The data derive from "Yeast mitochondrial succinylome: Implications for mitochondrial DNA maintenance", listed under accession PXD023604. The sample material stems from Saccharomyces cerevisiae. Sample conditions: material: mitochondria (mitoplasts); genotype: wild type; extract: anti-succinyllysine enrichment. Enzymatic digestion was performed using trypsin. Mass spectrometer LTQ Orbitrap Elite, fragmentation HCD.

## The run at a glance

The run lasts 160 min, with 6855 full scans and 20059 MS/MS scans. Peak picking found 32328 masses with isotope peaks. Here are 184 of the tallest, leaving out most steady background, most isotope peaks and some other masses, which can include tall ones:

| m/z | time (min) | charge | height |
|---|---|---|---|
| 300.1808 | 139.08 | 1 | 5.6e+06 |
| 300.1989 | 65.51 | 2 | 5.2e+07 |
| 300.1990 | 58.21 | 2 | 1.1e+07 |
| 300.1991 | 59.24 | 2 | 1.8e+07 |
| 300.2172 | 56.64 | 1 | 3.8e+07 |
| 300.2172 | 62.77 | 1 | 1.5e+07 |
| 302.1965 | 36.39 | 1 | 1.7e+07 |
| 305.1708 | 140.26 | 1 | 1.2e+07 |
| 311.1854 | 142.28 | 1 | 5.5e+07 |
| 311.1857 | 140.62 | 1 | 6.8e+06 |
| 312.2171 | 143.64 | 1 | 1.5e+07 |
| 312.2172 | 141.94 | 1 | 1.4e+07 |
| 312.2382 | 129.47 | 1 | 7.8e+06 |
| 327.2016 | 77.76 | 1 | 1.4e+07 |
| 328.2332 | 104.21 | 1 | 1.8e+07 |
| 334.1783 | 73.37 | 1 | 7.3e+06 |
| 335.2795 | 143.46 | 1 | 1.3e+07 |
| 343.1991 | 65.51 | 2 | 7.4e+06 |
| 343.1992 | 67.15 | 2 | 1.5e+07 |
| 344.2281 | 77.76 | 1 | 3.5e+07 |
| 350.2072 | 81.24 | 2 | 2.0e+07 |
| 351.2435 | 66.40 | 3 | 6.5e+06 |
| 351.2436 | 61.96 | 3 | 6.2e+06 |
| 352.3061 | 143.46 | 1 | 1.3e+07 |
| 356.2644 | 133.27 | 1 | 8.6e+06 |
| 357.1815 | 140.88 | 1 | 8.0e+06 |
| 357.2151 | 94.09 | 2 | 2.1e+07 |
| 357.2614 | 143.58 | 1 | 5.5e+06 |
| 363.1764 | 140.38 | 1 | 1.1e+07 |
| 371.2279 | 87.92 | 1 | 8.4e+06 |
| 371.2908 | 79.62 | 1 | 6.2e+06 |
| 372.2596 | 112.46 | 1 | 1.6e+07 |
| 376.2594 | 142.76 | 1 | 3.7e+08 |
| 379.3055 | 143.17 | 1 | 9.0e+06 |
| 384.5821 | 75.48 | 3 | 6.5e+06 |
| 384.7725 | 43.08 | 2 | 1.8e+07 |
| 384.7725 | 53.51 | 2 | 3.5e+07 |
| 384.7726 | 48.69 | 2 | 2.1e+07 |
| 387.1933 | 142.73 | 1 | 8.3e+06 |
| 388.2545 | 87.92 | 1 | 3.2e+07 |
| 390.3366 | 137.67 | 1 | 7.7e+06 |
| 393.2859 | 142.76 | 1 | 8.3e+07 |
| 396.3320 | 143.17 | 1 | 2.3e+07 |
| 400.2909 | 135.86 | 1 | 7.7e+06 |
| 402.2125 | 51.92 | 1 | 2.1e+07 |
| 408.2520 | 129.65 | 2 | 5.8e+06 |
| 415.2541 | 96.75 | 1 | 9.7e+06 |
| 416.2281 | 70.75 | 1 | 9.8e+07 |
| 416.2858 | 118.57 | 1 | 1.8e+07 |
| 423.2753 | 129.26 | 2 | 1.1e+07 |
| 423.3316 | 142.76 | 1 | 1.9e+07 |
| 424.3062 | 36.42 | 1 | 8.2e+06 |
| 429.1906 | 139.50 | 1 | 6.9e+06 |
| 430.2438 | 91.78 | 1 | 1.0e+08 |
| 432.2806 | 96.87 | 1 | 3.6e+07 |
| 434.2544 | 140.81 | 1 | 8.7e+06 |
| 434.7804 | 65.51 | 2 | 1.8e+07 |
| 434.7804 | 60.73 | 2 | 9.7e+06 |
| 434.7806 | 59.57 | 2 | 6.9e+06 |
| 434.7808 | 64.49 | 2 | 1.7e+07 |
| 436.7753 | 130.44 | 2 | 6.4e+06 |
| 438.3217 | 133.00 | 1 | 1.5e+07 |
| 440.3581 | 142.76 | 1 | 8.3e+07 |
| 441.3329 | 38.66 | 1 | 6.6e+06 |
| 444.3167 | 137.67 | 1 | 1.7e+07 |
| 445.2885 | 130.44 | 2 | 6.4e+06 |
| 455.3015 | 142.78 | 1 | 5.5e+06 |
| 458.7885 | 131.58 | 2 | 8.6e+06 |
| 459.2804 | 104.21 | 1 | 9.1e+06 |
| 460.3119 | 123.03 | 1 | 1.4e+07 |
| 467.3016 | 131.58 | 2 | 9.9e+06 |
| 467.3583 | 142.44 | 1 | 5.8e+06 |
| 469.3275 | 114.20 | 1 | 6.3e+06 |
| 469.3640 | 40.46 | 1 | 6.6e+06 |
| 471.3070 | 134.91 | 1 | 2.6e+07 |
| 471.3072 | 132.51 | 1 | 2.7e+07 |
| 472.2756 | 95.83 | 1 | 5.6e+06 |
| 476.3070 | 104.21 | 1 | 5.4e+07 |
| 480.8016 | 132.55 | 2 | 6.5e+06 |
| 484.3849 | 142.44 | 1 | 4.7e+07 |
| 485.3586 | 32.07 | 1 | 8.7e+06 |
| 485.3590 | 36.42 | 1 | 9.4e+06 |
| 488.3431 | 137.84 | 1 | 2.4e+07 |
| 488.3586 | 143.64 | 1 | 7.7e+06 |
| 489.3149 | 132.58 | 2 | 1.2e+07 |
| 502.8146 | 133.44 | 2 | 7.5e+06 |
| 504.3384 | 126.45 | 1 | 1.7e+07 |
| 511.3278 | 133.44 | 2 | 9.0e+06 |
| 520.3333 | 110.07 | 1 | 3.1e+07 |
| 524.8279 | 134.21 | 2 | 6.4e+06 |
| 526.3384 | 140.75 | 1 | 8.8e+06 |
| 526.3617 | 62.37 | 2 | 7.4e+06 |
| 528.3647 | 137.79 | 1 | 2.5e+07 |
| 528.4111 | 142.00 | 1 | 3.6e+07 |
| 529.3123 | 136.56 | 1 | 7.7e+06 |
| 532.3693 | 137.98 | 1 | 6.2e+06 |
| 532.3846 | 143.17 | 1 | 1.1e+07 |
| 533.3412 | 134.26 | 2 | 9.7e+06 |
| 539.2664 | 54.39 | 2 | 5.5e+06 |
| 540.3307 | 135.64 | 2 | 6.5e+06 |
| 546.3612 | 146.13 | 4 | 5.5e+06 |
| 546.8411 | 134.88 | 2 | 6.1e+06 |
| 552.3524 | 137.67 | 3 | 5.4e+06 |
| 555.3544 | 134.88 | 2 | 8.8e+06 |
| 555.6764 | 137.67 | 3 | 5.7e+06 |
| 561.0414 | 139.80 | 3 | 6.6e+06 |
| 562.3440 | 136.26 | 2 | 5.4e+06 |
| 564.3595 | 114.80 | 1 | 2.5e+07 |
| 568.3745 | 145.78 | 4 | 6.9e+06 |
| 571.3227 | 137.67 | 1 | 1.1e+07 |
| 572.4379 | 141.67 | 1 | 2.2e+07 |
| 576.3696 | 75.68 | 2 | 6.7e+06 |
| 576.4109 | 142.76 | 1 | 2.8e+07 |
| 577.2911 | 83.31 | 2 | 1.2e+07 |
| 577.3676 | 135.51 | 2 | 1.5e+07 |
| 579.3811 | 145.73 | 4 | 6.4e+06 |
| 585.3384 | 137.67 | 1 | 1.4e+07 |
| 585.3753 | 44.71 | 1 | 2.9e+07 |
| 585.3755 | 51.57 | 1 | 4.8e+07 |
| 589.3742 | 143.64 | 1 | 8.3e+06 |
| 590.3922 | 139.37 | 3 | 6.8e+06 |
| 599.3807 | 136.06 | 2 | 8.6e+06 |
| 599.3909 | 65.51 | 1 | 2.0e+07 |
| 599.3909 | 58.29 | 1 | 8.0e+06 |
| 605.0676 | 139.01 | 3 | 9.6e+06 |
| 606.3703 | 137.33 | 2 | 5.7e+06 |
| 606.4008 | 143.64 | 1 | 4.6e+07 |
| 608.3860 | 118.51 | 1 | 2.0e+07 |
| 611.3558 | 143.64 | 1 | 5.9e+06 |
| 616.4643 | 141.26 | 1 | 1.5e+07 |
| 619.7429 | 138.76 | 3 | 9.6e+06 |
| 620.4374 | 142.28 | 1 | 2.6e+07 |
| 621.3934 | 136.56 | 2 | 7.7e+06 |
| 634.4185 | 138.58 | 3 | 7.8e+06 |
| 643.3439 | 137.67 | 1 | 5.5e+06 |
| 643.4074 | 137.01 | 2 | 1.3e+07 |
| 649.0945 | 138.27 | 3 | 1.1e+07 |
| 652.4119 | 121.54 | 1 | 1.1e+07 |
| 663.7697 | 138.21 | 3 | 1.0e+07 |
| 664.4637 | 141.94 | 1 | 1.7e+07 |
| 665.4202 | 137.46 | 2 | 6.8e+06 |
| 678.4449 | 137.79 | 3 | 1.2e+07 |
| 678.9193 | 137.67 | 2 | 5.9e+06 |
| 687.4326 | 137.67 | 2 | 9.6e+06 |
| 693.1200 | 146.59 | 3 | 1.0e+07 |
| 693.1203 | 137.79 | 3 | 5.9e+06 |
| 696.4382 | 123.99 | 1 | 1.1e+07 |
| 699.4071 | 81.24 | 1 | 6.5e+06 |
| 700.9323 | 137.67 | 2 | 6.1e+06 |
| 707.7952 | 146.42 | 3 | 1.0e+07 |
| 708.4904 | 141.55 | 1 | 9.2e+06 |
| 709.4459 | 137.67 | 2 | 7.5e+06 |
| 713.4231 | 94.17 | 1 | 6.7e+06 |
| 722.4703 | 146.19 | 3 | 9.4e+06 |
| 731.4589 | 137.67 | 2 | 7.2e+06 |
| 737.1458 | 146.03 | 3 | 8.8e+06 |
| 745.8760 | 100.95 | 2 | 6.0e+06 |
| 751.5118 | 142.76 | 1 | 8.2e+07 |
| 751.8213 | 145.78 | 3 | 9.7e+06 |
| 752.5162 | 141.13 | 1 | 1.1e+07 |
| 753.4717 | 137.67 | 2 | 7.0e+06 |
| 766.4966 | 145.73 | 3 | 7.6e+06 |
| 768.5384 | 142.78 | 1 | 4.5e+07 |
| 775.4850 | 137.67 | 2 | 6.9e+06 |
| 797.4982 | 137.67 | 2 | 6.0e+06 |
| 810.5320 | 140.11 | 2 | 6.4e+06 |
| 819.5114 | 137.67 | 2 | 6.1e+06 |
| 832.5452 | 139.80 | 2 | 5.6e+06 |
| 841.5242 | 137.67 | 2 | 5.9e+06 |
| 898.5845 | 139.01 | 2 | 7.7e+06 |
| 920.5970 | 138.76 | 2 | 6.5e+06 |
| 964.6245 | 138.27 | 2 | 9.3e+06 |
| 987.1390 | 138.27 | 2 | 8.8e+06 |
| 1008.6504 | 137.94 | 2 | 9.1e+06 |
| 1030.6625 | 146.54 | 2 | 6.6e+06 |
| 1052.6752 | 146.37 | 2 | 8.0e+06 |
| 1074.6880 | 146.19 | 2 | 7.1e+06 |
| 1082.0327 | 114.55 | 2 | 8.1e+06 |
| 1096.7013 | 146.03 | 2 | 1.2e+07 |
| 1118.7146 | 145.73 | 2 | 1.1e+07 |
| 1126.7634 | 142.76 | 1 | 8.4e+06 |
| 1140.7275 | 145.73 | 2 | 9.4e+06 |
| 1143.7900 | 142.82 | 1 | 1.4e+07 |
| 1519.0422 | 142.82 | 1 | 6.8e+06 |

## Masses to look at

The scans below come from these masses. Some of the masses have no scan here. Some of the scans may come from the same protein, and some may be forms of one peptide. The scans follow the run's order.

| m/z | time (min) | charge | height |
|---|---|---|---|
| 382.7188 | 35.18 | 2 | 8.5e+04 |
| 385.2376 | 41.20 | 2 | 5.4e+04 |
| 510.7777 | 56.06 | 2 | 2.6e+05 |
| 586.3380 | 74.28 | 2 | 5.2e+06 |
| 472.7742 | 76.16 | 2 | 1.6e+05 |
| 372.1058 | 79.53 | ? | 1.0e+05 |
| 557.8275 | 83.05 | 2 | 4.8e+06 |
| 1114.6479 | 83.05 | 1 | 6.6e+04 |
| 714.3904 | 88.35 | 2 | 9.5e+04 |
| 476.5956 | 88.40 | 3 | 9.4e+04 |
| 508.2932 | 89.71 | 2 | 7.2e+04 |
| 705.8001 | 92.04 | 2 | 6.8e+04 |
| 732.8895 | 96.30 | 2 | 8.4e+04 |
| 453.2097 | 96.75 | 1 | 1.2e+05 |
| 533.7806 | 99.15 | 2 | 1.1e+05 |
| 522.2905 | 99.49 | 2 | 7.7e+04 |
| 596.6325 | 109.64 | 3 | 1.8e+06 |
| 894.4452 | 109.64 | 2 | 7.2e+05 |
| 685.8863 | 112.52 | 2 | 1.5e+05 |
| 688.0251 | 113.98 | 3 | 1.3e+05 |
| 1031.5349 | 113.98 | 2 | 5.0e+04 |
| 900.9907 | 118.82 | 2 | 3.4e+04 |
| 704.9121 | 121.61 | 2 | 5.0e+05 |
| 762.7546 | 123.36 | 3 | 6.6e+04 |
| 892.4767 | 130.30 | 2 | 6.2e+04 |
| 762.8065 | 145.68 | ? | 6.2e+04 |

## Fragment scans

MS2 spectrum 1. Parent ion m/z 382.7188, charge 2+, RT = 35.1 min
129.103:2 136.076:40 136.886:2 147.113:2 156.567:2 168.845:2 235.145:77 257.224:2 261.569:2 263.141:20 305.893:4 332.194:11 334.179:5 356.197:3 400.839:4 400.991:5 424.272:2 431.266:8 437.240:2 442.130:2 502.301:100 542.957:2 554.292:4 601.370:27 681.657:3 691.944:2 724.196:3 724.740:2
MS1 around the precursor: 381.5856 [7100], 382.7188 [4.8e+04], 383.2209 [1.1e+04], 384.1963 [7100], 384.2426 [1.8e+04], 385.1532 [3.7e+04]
Annotation:
129.103 → y1-H2O
136.076 → imm(Y)
147.113 → y1
235.145 → a2
263.141 → b2
332.194 → y3
334.179 → b3
356.197 → AVGQ internal
431.266 → y4
502.301 → y5
601.370 → y6
Proposed peptide: YVAVGQK
How sure: very strong
From: ATP synthase subunit alpha, mitochondrial (ATP1, P07251)

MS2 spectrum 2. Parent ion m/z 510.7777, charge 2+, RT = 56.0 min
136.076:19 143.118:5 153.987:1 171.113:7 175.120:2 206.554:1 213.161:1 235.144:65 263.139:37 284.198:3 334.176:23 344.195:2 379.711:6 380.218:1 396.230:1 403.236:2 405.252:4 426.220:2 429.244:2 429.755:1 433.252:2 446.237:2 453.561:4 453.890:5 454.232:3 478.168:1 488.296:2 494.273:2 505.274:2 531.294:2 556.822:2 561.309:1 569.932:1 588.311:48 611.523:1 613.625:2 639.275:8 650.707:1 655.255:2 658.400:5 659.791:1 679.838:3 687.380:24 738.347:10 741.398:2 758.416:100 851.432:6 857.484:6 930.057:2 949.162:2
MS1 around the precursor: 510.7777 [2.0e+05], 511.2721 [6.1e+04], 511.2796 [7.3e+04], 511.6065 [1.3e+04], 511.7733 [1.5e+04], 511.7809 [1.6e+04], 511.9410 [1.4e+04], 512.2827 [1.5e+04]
Against scan 1, this peptide measures about 256.12 Da heavier. Recurring here: scan 1's b2 and b3. Moved by the same mass: that scan's y1 to 403.236 (y2 here), y3 to 588.311 (y4 here), y4 to 687.380 (y5 here), y5 to 758.416 (y6 here), y6 to 857.484 (y7 here).
Annotation:
136.076 → imm(Y)
143.118 → VA-CO internal
171.113 → VA internal
175.120 → y1
235.144 → a2
263.139 → b2
334.176 → b3
344.195 → y5^2
379.711 → y6^2
403.236 → y2
405.252 → a4
429.244 → y7^2
433.252 → b4
531.294 → y3
588.311 → y4
687.380 → y5
741.398 → y6-NH3
758.416 → y6
857.484 → y7
Proposed peptide: YVAVGQK[+100.0160]R
How sure: strong
From: ATP synthase subunit alpha, mitochondrial (ATP1, P07251)

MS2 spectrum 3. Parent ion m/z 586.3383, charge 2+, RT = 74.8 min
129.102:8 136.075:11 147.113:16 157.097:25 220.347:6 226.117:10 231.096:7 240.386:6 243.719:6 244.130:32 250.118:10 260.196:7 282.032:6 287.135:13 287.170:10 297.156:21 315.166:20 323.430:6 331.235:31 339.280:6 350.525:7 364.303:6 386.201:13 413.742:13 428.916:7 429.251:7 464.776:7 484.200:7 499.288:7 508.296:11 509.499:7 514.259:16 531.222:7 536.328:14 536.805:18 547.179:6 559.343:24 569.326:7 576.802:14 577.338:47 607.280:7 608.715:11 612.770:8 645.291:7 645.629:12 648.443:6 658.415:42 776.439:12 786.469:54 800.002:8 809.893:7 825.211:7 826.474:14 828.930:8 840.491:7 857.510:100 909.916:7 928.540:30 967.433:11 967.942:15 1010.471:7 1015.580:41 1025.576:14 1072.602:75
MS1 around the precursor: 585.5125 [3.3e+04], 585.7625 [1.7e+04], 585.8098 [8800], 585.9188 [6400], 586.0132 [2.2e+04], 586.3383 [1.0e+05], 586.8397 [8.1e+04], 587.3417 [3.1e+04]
Annotation:
129.102 → a2
147.113 → y1
157.097 → b2
226.117 → b3-H2O
244.130 → b3
260.196 → y2
287.135 → GSAA internal
287.170 → a4
297.156 → b4-H2O
315.166 → b4
331.235 → y3
386.201 → b5
429.251 → y7^2
464.776 → y8^2
499.288 → y9-H2O^2
508.296 → y9^2
514.259 → b6
536.805 → y10^2
559.343 → y4
577.338 → precursor-H2O^2
658.415 → y5
786.469 → y6
840.491 → y7-NH3
857.510 → y7
928.540 → y8
1015.580 → y9
1025.576 → b10
1072.602 → y10
Proposed peptide: VGSAAQVK[+100.0160]ALK
How sure: very strong
From: ATP synthase subunit alpha, mitochondrial (ATP1, P07251)

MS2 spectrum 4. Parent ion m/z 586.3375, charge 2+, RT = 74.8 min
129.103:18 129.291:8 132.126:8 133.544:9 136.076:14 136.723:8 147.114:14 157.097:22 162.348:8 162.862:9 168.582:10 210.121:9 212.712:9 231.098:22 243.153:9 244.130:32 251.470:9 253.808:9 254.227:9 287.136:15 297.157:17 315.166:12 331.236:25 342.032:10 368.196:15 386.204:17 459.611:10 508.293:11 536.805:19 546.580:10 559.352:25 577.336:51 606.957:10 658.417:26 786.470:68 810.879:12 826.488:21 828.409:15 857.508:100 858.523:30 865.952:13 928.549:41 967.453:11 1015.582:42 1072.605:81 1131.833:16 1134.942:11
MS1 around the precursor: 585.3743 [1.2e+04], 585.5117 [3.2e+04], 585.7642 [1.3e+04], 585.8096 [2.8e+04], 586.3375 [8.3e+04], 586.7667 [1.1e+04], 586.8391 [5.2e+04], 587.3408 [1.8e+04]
Same precursor as scan 3 and at about the same time. Shared peaks include scan 3's y5, y6, y7, y8, y9, y9^2, y10 and y10^2.
Annotation:
129.103 → a2
147.114 → y1
157.097 → b2
244.130 → b3
287.136 → GSAA internal
297.157 → b4-H2O
315.166 → b4
331.236 → y3
368.196 → b5-H2O
386.204 → b5
508.293 → y9^2
536.805 → y10^2
559.352 → y4
577.336 → precursor-H2O^2
658.417 → y5
786.470 → y6
857.508 → y7
928.549 → y8
1015.582 → y9
1072.605 → y10
Proposed peptide: VGSAAQVK[+100.0160]ALK
How sure: very strong
From: ATP synthase subunit alpha, mitochondrial (ATP1, P07251)

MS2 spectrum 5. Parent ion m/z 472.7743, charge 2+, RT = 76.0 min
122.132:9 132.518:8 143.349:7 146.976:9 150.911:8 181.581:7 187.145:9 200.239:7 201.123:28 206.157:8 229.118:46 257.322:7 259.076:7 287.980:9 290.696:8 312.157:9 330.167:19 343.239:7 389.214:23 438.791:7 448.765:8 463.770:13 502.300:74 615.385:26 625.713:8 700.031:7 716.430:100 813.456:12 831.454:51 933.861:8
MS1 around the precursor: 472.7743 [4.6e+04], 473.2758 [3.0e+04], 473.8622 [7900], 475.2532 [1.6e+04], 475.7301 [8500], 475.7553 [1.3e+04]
Annotation:
201.123 → a2
229.118 → b2
312.157 → b3-H2O
330.167 → b3
389.214 → y3
463.770 → precursor-H2O^2
502.300 → y4
615.385 → y5
716.430 → y6
813.456 → y7-H2O
831.454 → y7
Proposed peptide: LDTILNQK
How sure: very strong
From: ATP synthase subunit alpha, mitochondrial (ATP1, P07251)

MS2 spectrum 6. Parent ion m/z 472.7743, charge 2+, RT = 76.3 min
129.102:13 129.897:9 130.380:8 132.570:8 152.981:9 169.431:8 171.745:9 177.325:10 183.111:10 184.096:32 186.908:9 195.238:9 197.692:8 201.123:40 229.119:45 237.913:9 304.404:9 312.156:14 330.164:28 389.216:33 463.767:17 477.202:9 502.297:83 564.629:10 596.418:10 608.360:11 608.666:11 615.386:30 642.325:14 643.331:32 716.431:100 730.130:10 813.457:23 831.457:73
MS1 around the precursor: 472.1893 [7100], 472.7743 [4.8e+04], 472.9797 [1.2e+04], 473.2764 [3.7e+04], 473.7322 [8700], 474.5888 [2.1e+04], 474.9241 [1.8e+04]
Same precursor as scan 5 and at about the same time. Recurring here: that scan's b2, b3, y3, y4, y5, y6 and y7.
Annotation:
129.102 → y1-H2O
201.123 → a2
229.119 → b2
312.156 → b3-H2O
330.164 → b3
389.216 → y3
463.767 → precursor-H2O^2
502.297 → y4
615.386 → y5
716.431 → y6
813.457 → y7-H2O
831.457 → y7
Proposed peptide: LDTILNQK
How sure: very strong
From: ATP synthase subunit alpha, mitochondrial (ATP1, P07251)

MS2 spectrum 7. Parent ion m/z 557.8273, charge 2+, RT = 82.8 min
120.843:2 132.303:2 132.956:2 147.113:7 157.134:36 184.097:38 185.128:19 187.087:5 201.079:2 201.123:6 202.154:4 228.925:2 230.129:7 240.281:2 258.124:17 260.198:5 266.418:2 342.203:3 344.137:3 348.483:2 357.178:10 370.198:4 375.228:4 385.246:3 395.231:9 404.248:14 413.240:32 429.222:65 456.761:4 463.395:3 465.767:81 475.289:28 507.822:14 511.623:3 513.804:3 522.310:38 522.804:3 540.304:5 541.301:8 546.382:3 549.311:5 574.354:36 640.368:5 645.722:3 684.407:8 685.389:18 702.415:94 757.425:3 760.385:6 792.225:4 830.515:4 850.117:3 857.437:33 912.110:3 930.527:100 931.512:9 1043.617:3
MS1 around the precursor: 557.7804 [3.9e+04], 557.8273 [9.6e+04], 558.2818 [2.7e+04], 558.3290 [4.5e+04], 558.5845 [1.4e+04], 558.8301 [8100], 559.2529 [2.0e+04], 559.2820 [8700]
Annotation:
147.113 → y1
157.134 → a2
185.128 → b2
201.123 → SL internal
260.198 → y2
342.203 → LK[+100.0160] internal
357.178 → K[+100.0160]Q internal
385.246 → a3
395.231 → b3-H2O
404.248 → y4
413.240 → b3
456.761 → y8-H2O^2
465.767 → y8^2
475.289 → y5
522.310 → y9^2
541.301 → b4
549.311 → precursor-NH3^2
574.354 → y6
640.368 → b5
684.407 → y7-H2O
685.389 → y7-NH3
702.415 → y7
930.527 → y8
1043.617 → y9
Proposed peptide: ALK[+100.0160]QVAGSLK
How sure: very strong
From: ATP synthase subunit alpha, mitochondrial (ATP1, P07251)

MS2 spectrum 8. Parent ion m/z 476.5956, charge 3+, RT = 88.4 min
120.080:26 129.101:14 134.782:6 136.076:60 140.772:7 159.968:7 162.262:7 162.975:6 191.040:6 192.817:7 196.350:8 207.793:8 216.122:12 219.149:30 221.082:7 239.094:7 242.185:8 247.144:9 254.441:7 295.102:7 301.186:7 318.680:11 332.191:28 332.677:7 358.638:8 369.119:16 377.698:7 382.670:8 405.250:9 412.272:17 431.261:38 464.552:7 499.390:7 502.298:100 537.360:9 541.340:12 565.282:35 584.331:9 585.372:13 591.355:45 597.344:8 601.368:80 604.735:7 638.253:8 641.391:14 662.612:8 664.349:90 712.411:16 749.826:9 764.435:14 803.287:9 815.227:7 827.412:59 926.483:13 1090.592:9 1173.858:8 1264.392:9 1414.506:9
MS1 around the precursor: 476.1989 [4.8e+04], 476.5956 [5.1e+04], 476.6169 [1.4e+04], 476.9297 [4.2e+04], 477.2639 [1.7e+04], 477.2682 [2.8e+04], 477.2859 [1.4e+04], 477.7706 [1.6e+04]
Relative to scan 1, the neutral mass is about 663.34 Da heavier. Shared peaks include scan 1's y3, y4, y5 and y6. Moved by the same mass: that scan's b2 to 926.483 (b7 here).
Annotation:
129.101 → y1-H2O
136.076 → imm(Y)
242.185 → b2
301.186 → y6^2
332.191 → y3
332.677 → b5^2
405.250 → b3
431.261 → y4
502.298 → y5
565.282 → b4
584.331 → y6-NH3
601.368 → y6
664.349 → b5
764.435 → y7
827.412 → b6
926.483 → b7
Proposed peptide: KLYC[+57.0215]VYVAVGQK
How sure: very strong
From: ATP synthase subunit alpha, mitochondrial (ATP1, P07251)

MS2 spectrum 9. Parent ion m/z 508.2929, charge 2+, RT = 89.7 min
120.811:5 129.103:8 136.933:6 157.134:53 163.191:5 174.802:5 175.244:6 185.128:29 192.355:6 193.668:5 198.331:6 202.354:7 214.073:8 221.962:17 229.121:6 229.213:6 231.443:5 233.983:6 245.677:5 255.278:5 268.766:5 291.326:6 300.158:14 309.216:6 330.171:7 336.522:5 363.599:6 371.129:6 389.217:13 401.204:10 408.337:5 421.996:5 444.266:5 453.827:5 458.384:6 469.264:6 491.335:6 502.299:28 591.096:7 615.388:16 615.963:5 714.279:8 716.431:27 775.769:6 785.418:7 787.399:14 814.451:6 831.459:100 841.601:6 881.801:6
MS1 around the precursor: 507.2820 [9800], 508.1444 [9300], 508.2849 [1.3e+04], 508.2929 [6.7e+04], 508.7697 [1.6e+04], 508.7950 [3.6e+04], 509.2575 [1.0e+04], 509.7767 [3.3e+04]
Compared with scan 5, the neutral mass is about 71.04 Da heavier. Recurring here: that scan's y3, y4, y5, y6 and y7. Moved by the same mass: that scan's b2 to 300.158 (b3 here), b3 to 401.204 (b4 here).
Annotation:
129.103 → y1-H2O
157.134 → a2
185.128 → b2
229.121 → LD internal
300.158 → b3
389.217 → y3
401.204 → b4
502.299 → y4
615.388 → y5
716.431 → y6
831.459 → y7
Proposed peptide: ALDTILNQK
How sure: very strong
From: ATP synthase subunit alpha, mitochondrial (ATP1, P07251)

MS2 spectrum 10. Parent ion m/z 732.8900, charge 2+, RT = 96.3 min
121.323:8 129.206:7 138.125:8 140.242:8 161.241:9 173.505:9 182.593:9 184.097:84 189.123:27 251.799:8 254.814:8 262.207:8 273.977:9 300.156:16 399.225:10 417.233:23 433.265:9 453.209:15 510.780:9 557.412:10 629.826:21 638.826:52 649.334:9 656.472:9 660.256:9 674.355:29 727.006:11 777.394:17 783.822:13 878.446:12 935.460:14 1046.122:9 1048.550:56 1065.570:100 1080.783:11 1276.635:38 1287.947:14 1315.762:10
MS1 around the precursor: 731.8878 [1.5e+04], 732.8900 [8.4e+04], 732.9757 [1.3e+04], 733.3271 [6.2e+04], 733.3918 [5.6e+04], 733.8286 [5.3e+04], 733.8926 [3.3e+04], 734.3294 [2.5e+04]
Annotation:
189.123 → y2
300.156 → K[+100.0160]A internal
399.225 → y3-H2O
417.233 → y3
453.209 → b4
629.826 → b11-H2O^2
638.826 → b11^2
649.334 → b6
674.355 → b12^2
777.394 → b7
878.446 → b8
935.460 → b9
1048.550 → b10
1276.635 → b11
Proposed peptide: SVHEPVQTGLK[+100.0160]AV
How sure: strong
From: ATP synthase subunit alpha, mitochondrial (ATP1, P07251)

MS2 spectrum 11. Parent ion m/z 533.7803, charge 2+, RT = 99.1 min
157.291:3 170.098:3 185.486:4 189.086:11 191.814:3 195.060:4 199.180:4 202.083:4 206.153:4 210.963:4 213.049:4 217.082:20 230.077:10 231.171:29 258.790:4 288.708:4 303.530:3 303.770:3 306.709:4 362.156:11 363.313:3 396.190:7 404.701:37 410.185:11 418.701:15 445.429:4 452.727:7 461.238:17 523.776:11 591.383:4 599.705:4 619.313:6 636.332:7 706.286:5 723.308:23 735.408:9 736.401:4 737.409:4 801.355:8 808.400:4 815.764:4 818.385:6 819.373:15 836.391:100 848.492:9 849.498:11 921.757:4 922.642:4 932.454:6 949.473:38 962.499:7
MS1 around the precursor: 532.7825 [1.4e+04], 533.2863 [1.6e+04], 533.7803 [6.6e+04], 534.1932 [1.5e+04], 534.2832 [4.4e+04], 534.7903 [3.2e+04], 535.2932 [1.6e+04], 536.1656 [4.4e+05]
Annotation:
202.083 → a2
213.049 → b2-NH3
230.077 → b2
231.171 → y2
362.156 → b6^2
410.185 → b7-NH3^2
418.701 → b7^2
706.286 → b6-NH3
723.308 → b6
808.400 → a7
818.385 → b7-H2O
819.373 → b7-NH3
836.391 → b7
932.454 → b8-NH3
949.473 → b8
Proposed peptide: DNGK[+100.0160]HALIV
How sure: strong
From: ATP synthase subunit alpha, mitochondrial (ATP1, P07251)

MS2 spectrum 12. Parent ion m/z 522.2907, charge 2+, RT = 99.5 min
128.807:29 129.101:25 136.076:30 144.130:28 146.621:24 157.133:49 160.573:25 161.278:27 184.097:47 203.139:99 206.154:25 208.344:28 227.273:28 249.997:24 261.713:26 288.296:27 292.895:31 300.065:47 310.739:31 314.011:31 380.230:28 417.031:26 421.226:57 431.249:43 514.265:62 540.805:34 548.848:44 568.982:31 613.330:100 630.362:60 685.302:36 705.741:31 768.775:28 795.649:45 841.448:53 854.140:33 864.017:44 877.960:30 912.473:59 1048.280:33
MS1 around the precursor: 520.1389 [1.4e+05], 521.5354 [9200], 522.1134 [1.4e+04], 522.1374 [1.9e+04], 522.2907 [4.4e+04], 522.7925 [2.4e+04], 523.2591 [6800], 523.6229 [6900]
Annotation:
129.101 → a2
203.139 → y2
421.226 → b8^2
431.249 → y3
514.265 → b6
613.330 → b7
841.448 → b8
912.473 → b9
Proposed peptide: VGSAAQVK[+100.0160]AL
How sure: weak
From: ATP synthase subunit alpha, mitochondrial (ATP1, P07251), if the peptide is right

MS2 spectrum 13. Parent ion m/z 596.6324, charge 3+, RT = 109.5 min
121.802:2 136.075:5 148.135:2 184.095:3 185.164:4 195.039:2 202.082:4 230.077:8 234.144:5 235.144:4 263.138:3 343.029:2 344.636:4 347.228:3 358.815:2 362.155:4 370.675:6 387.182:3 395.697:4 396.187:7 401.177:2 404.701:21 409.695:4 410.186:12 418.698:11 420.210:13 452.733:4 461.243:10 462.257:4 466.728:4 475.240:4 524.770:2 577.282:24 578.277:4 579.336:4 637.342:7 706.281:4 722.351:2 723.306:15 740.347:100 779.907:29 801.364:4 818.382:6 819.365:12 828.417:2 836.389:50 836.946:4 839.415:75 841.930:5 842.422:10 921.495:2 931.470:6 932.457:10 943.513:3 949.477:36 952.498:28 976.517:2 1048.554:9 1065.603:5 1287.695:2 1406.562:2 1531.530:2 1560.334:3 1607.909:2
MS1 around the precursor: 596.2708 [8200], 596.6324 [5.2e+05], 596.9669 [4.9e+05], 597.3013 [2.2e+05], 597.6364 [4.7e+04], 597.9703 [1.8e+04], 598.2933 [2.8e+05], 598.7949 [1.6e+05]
Against scan 11, the neutral mass is about 721.33 Da heavier. Shared peaks include that scan's b2, b6, b6^2, b7, b7^2 and b8. Shifted by that mass: scan 11's y2 to 952.498 (y8 here).
Annotation:
136.075 → imm(Y)
202.082 → a2
230.077 → b2
234.144 → y2
235.144 → VY-CO internal
263.138 → VY internal
347.228 → y3
362.155 → b6^2
370.675 → y6^2
409.695 → b7-H2O^2
410.186 → b7-NH3^2
418.698 → b7^2
420.210 → y7^2
462.257 → y4
466.728 → b8-NH3^2
475.240 → b8^2
524.770 → b9^2
577.282 → y5
637.342 → y11^2
706.281 → b6-NH3
723.306 → b6
740.347 → y6
779.907 → y13^2
818.382 → b7-H2O
819.365 → b7-NH3
828.417 → y14-NH3^2
836.389 → b7
839.415 → y7
931.470 → b8-H2O
949.477 → b8
952.498 → y8
Proposed peptide: DNGK[+100.0160]HALIVYDDLSK
How sure: very strong
From: ATP synthase subunit alpha, mitochondrial (ATP1, P07251)

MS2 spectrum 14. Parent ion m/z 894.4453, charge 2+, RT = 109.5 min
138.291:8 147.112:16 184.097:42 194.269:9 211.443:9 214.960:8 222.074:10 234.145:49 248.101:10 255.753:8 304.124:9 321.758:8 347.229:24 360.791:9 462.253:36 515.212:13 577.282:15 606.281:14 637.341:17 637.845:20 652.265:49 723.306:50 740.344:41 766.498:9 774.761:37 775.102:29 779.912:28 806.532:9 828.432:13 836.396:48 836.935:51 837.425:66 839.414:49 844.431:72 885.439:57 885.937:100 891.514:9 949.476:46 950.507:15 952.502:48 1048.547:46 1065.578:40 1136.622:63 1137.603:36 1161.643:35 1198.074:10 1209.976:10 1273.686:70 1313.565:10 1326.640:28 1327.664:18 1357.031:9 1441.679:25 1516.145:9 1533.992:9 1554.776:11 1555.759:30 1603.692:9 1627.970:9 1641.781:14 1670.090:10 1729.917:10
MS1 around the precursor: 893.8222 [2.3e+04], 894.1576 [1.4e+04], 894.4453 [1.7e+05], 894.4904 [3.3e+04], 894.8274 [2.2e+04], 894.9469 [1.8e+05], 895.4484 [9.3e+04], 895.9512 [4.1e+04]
Same neutral mass as scan 13, at another charge and at about the same time. Recurring here: that scan's y3, y4, y5, y6, y7, y8, y11^2 and y13^2.
Annotation:
147.112 → y1
234.145 → y2
347.229 → y3
462.253 → y4
515.212 → b4
577.282 → y5
637.341 → y11^2
637.845 → y11^2 iso1
652.265 → b5
723.306 → b6
740.344 → y6
779.912 → y13^2
828.432 → y14-NH3^2
836.396 → b7
836.935 → y14^2
839.414 → y7
885.439 → precursor-H2O^2
885.937 → precursor-NH3^2
949.476 → b8
952.502 → y8
1048.547 → b9
1065.578 → y9
1136.622 → y10
1273.686 → y11
1326.640 → b11
1441.679 → b12
1641.781 → b14
Proposed peptide: DNGK[+100.0160]HALIVYDDLSK
How sure: very strong
From: ATP synthase subunit alpha, mitochondrial (ATP1, P07251)

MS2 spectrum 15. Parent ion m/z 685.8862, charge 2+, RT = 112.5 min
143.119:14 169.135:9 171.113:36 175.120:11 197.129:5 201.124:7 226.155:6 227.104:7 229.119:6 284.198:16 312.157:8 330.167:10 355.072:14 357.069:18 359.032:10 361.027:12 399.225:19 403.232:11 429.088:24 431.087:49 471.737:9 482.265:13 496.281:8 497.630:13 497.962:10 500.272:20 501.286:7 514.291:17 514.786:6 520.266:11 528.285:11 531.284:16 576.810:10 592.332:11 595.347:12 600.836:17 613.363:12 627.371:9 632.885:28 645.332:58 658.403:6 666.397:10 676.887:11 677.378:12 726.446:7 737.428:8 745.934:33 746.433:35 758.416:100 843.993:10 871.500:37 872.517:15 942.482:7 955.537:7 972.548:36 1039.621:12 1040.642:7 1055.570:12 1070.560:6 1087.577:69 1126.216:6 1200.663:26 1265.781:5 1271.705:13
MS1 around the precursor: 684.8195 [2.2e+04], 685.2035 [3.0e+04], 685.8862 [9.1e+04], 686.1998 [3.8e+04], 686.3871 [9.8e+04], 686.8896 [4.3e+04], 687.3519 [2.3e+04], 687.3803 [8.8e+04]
Annotation:
143.119 → a2
171.113 → b2
175.120 → y1
201.124 → LD-CO internal
229.119 → LD internal
284.198 → b3
312.157 → LDT-H2O internal
330.167 → LDT internal
399.225 → b4
403.232 → y2
482.265 → b5-H2O
500.272 → b5
531.284 → y3
595.347 → b6-H2O
600.836 → y9^2
613.363 → b6
645.332 → y4
676.887 → precursor-H2O^2
677.378 → precursor-NH3^2
726.446 → b7
758.416 → y5
871.500 → y6
972.548 → y7
1070.560 → y8-NH3
1087.577 → y8
1200.663 → y9
1271.705 → y10
Proposed peptide: VALDTILNQK[+100.0160]R
How sure: strong
From: ATP synthase subunit alpha, mitochondrial (ATP1, P07251)

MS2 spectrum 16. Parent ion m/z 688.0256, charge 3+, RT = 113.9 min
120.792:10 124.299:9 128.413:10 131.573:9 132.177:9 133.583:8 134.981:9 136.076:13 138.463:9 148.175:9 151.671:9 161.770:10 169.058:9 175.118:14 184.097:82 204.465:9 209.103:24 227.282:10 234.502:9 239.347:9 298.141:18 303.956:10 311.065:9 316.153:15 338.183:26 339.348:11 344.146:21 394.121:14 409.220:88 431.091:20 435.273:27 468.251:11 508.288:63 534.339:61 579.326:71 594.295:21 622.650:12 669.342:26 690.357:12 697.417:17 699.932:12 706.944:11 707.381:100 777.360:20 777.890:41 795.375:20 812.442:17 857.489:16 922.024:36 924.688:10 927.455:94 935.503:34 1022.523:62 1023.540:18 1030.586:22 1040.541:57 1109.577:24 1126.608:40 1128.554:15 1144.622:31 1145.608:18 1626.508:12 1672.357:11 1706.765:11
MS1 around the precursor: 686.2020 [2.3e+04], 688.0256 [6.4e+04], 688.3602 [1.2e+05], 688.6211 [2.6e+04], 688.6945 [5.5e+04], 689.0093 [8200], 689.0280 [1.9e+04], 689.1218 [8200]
Annotation:
136.076 → imm(Y)
175.118 → y1
209.103 → b2
298.141 → SK[+100.0160]-H2O internal
316.153 → SK[+100.0160] internal
338.183 → y2
344.146 → DDL internal
409.220 → y3
435.273 → b4
468.251 → y7^2
508.288 → y4
534.339 → b5
579.326 → y5
669.342 → b11-H2O^2
690.357 → y6-NH3
707.381 → y6
777.890 → b13^2
812.442 → b7
927.455 → b8
935.503 → y7
1022.523 → y8
1040.541 → b9
1109.577 → b10-H2O
Proposed peptide: HALIVYDDLSK[+100.0160]QAVAYR
How sure: very strong
From: ATP synthase subunit alpha, mitochondrial (ATP1, P07251)

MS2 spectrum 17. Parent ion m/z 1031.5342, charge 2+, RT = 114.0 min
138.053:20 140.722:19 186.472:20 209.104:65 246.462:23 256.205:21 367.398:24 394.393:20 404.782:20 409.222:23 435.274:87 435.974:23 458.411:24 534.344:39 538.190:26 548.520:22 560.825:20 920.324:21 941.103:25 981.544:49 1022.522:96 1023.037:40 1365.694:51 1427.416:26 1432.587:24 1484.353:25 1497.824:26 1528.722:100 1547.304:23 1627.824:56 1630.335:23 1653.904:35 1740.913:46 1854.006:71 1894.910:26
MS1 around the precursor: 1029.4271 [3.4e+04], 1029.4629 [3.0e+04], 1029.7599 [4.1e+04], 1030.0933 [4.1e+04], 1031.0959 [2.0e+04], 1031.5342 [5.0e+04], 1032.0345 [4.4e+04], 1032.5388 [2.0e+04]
The same neutral mass as scan 16, at another charge and at about the same time. Shared peaks include scan 16's b2, b4, b5, y3 and y8.
Annotation:
209.104 → b2
409.222 → y3
435.274 → b4
534.344 → b5
1022.522 → y8
1023.037 → precursor-NH3^2
1365.694 → y11
1528.722 → y12
1627.824 → y13
1740.913 → y14
1854.006 → y15
Proposed peptide: HALIVYDDLSK[+100.0160]QAVAYR
How sure: strong
From: ATP synthase subunit alpha, mitochondrial (ATP1, P07251)

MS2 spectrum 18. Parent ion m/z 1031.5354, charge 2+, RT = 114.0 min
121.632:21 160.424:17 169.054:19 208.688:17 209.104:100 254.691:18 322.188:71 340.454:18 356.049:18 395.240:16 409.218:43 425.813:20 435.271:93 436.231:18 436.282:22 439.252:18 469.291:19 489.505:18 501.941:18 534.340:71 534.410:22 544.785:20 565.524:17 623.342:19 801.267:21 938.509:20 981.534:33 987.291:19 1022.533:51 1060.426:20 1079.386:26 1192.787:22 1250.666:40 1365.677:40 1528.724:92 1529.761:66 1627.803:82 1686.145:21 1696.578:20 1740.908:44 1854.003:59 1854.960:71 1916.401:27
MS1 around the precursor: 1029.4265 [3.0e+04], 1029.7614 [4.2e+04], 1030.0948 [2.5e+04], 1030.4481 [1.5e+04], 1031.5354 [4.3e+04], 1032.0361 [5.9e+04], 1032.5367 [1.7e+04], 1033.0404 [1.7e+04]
The same neutral mass as scan 16, at another charge and at about the same time. Shared peaks include that scan's b2, b4, b5, y3 and y8.
Annotation:
209.104 → b2
322.188 → b3
409.218 → y3
435.271 → b4
534.340 → b5
1022.533 → y8
1365.677 → y11
1528.724 → y12
1627.803 → y13
1740.908 → y14
Proposed peptide: HALIVYDDLSK[+100.0160]QAVAYR
How sure: strong
From: ATP synthase subunit alpha, mitochondrial (ATP1, P07251)

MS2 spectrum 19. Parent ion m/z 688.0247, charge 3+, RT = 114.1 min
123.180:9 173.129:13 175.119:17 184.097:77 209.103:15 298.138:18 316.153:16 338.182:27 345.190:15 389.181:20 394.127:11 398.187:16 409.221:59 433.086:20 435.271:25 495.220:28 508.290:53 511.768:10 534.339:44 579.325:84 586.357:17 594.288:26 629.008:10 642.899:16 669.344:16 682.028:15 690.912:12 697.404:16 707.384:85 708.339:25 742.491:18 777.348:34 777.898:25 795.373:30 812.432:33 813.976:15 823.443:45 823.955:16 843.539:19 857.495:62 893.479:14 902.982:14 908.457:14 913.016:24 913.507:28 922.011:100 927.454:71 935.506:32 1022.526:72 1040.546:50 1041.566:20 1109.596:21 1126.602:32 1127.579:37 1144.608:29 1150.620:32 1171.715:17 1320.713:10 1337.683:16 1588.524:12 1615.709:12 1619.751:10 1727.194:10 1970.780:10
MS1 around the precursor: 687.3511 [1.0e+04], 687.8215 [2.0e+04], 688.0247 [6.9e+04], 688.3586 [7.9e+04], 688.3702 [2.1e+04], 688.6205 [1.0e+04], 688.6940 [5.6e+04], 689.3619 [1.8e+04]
Same neutral mass as scan 17, at another charge and at about the same time. Shared peaks include that scan's b2, b4, b5, y3 and y8.
Annotation:
175.119 → y1
209.103 → b2
298.138 → SK[+100.0160]-H2O internal
316.153 → SK[+100.0160] internal
338.182 → y2
394.127 → YDD internal
409.221 → y3
435.271 → b4
508.290 → y4
511.768 → y8^2
534.339 → b5
579.325 → y5
669.344 → b11-H2O^2
682.028 → precursor-H2O^3
697.404 → b6
707.384 → y6
777.898 → b13^2
812.432 → b7
927.454 → b8
935.506 → y7
1022.526 → y8
1040.546 → b9
1127.579 → b10
1337.683 → b11-H2O
Proposed peptide: HALIVYDDLSK[+100.0160]QAVAYR
How sure: very strong
From: ATP synthase subunit alpha, mitochondrial (ATP1, P07251)

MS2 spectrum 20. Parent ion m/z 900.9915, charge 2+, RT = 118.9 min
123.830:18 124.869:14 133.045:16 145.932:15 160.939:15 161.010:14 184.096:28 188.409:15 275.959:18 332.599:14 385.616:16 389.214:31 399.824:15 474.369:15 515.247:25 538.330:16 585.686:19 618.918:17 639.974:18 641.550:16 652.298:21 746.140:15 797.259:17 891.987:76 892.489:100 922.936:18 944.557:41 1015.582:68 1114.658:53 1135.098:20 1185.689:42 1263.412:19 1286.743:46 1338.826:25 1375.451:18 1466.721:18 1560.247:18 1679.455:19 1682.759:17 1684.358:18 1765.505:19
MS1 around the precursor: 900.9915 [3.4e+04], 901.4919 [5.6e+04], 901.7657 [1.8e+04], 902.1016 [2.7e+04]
Annotation:
389.214 → y3
515.247 → b4
891.987 → precursor-H2O^2
892.489 → precursor-NH3^2
944.557 → y8
1015.582 → y9
1114.658 → y10
1185.689 → y11
1286.743 → y12
Proposed peptide: QTGK[+100.0160]TAVALDTILNQK
How sure: strong
From: ATP synthase subunit alpha, mitochondrial (ATP1, P07251)

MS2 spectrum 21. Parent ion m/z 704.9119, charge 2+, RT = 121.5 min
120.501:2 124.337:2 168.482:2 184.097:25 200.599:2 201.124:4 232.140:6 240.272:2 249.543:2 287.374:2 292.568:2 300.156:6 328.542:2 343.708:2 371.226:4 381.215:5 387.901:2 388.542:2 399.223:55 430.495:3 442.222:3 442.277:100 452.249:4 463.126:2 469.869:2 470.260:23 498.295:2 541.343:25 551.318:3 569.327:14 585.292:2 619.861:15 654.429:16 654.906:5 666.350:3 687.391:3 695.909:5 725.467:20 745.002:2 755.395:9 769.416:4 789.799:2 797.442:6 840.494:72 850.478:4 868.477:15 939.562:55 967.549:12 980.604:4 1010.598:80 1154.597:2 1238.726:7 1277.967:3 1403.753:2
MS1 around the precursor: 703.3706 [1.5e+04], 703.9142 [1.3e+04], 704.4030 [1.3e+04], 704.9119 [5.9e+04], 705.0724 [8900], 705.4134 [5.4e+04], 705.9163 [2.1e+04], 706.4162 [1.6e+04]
Annotation:
232.140 → y2
300.156 → K[+100.0160]A internal
371.226 → a3
381.215 → b3-H2O
399.223 → b3
442.277 → y4
452.249 → b4-H2O
470.260 → b4
541.343 → y5
551.318 → b5-H2O
569.327 → b5
619.861 → y11^2
654.429 → y6
666.350 → b6-H2O
695.909 → precursor-H2O^2
725.467 → y7
755.395 → b7
840.494 → y8
868.477 → b8
939.562 → y9
967.549 → b9
1010.598 → y10
Proposed peptide: GLK[+100.0160]AVDALVPIGR
How sure: strong
From: ATP synthase subunit alpha, mitochondrial (ATP1, P07251)

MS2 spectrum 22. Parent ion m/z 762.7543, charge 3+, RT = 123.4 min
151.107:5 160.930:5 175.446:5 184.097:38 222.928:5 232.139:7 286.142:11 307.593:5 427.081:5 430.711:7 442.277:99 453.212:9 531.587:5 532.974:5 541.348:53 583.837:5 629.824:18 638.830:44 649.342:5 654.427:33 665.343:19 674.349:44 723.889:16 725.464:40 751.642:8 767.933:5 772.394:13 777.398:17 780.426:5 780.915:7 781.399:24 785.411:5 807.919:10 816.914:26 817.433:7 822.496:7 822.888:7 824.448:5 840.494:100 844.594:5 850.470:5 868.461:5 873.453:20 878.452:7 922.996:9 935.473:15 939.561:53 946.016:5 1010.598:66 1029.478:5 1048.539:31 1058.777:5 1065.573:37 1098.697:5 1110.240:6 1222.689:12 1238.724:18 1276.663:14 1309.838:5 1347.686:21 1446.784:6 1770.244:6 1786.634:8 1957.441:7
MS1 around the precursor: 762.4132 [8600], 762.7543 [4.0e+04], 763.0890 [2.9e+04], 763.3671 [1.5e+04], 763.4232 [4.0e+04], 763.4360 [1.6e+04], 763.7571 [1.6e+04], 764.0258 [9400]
Relative to scan 10, the neutral mass is about 821.48 Da heavier. Recurring here: that scan's b6, b7, b8, b9, b10, b11, b11^2 and b12^2. Moved by the same mass: that scan's y2 to 1010.598 (y10 here), y3 to 1238.724 (y11 here).
Annotation:
232.139 → y2
286.142 → AVD internal
430.711 → b8-H2O^2
442.277 → y4
453.212 → b4
541.348 → y5
629.824 → b11-H2O^2
638.830 → b11^2
649.342 → b6
654.427 → y6
665.343 → b12-H2O^2
674.349 → b12^2
723.889 → b13^2
725.464 → y7
772.394 → b14-H2O^2
777.398 → b7
781.399 → b14^2
807.919 → b15-H2O^2
816.914 → b15^2
822.496 → y8-H2O
840.494 → y8
873.453 → b16^2
878.452 → b8
922.996 → b17^2
935.473 → b9
939.561 → y9
1010.598 → y10
1048.539 → b10
1238.724 → y11
1276.663 → b11
1347.686 → b12
1446.784 → b13
Proposed peptide: SVHEPVQTGLK[+100.0160]AVDALVPIGR
How sure: very strong
From: ATP synthase subunit alpha, mitochondrial (ATP1, P07251)

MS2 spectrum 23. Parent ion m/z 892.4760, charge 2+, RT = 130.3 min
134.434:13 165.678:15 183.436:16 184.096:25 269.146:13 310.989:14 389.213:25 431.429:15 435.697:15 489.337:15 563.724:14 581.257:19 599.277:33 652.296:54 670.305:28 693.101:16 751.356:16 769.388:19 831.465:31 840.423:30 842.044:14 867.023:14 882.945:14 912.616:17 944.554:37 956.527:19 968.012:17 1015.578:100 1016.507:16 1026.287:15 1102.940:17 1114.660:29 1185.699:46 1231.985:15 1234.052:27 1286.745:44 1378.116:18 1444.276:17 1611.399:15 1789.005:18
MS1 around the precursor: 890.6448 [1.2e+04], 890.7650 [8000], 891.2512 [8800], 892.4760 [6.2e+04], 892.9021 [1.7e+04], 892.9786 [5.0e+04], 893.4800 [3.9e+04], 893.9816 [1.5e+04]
Against scan 20, this peptide measures about 17.03 Da lighter. Recurring here: that scan's y3, y8, y9, y10, y11 and y12.
Annotation:
389.213 → y3
581.257 → b5-H2O
599.277 → b5
652.296 → b6-H2O
670.305 → b6
751.356 → b7-H2O
769.388 → b7
831.465 → y7
840.423 → b8
944.554 → y8
1015.578 → y9
1114.660 → y10
1185.699 → y11
1286.745 → y12
Proposed peptide: [-17.0265]-QTGK[+100.0160]TAVALDTILNQK
How sure: strong
From: ATP synthase subunit alpha, mitochondrial (ATP1, P07251)

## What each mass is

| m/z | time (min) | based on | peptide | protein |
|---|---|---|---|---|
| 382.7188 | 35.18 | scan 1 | YVAVGQK | ATP1 |
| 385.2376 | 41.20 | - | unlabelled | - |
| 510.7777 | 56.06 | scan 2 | YVAVGQK[+100.0160]R | ATP1 |
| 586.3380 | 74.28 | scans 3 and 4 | VGSAAQVK[+100.0160]ALK | ATP1 |
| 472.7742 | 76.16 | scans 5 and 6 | LDTILNQK | ATP1 |
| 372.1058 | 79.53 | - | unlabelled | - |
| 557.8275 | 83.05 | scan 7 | ALK[+100.0160]QVAGSLK | ATP1 |
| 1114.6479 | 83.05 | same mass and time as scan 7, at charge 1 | ALK[+100.0160]QVAGSLK | ATP1 |
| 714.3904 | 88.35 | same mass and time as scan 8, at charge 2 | KLYC[+57.0215]VYVAVGQK | ATP1 |
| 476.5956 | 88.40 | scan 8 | KLYC[+57.0215]VYVAVGQK | ATP1 |
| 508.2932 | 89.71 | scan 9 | ALDTILNQK | ATP1 |
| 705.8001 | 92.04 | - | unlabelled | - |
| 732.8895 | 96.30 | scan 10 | SVHEPVQTGLK[+100.0160]AV | ATP1 |
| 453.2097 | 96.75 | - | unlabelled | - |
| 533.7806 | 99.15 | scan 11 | DNGK[+100.0160]HALIV | ATP1 |
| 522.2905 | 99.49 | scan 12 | VGSAAQVK[+100.0160]AL (only a guess) | ATP1, if the peptide is right |
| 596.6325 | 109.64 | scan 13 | DNGK[+100.0160]HALIVYDDLSK | ATP1 |
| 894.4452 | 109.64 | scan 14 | DNGK[+100.0160]HALIVYDDLSK | ATP1 |
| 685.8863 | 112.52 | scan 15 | VALDTILNQK[+100.0160]R | ATP1 |
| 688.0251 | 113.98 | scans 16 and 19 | HALIVYDDLSK[+100.0160]QAVAYR | ATP1 |
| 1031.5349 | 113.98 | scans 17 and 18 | HALIVYDDLSK[+100.0160]QAVAYR | ATP1 |
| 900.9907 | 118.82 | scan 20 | QTGK[+100.0160]TAVALDTILNQK | ATP1 |
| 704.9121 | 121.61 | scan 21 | GLK[+100.0160]AVDALVPIGR | ATP1 |
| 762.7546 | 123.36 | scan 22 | SVHEPVQTGLK[+100.0160]AVDALVPIGR | ATP1 |
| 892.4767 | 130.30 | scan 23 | [-17.0265]-QTGK[+100.0160]TAVALDTILNQK | ATP1 |
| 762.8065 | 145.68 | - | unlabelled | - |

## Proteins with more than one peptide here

- Scans 1, 2, 3, 4, 5, 6, 7, 8, 9, 10, 11, 13, 14, 15, 16, 17, 18, 19, 20, 21, 22 and 23: 15 peptides of ATP synthase subunit alpha, mitochondrial (ATP1, P07251). These scans cover residues 178-198, 209-225, 235-247, 296-316 and 411-428 of its 545 residues. Scan 12 may belong here too.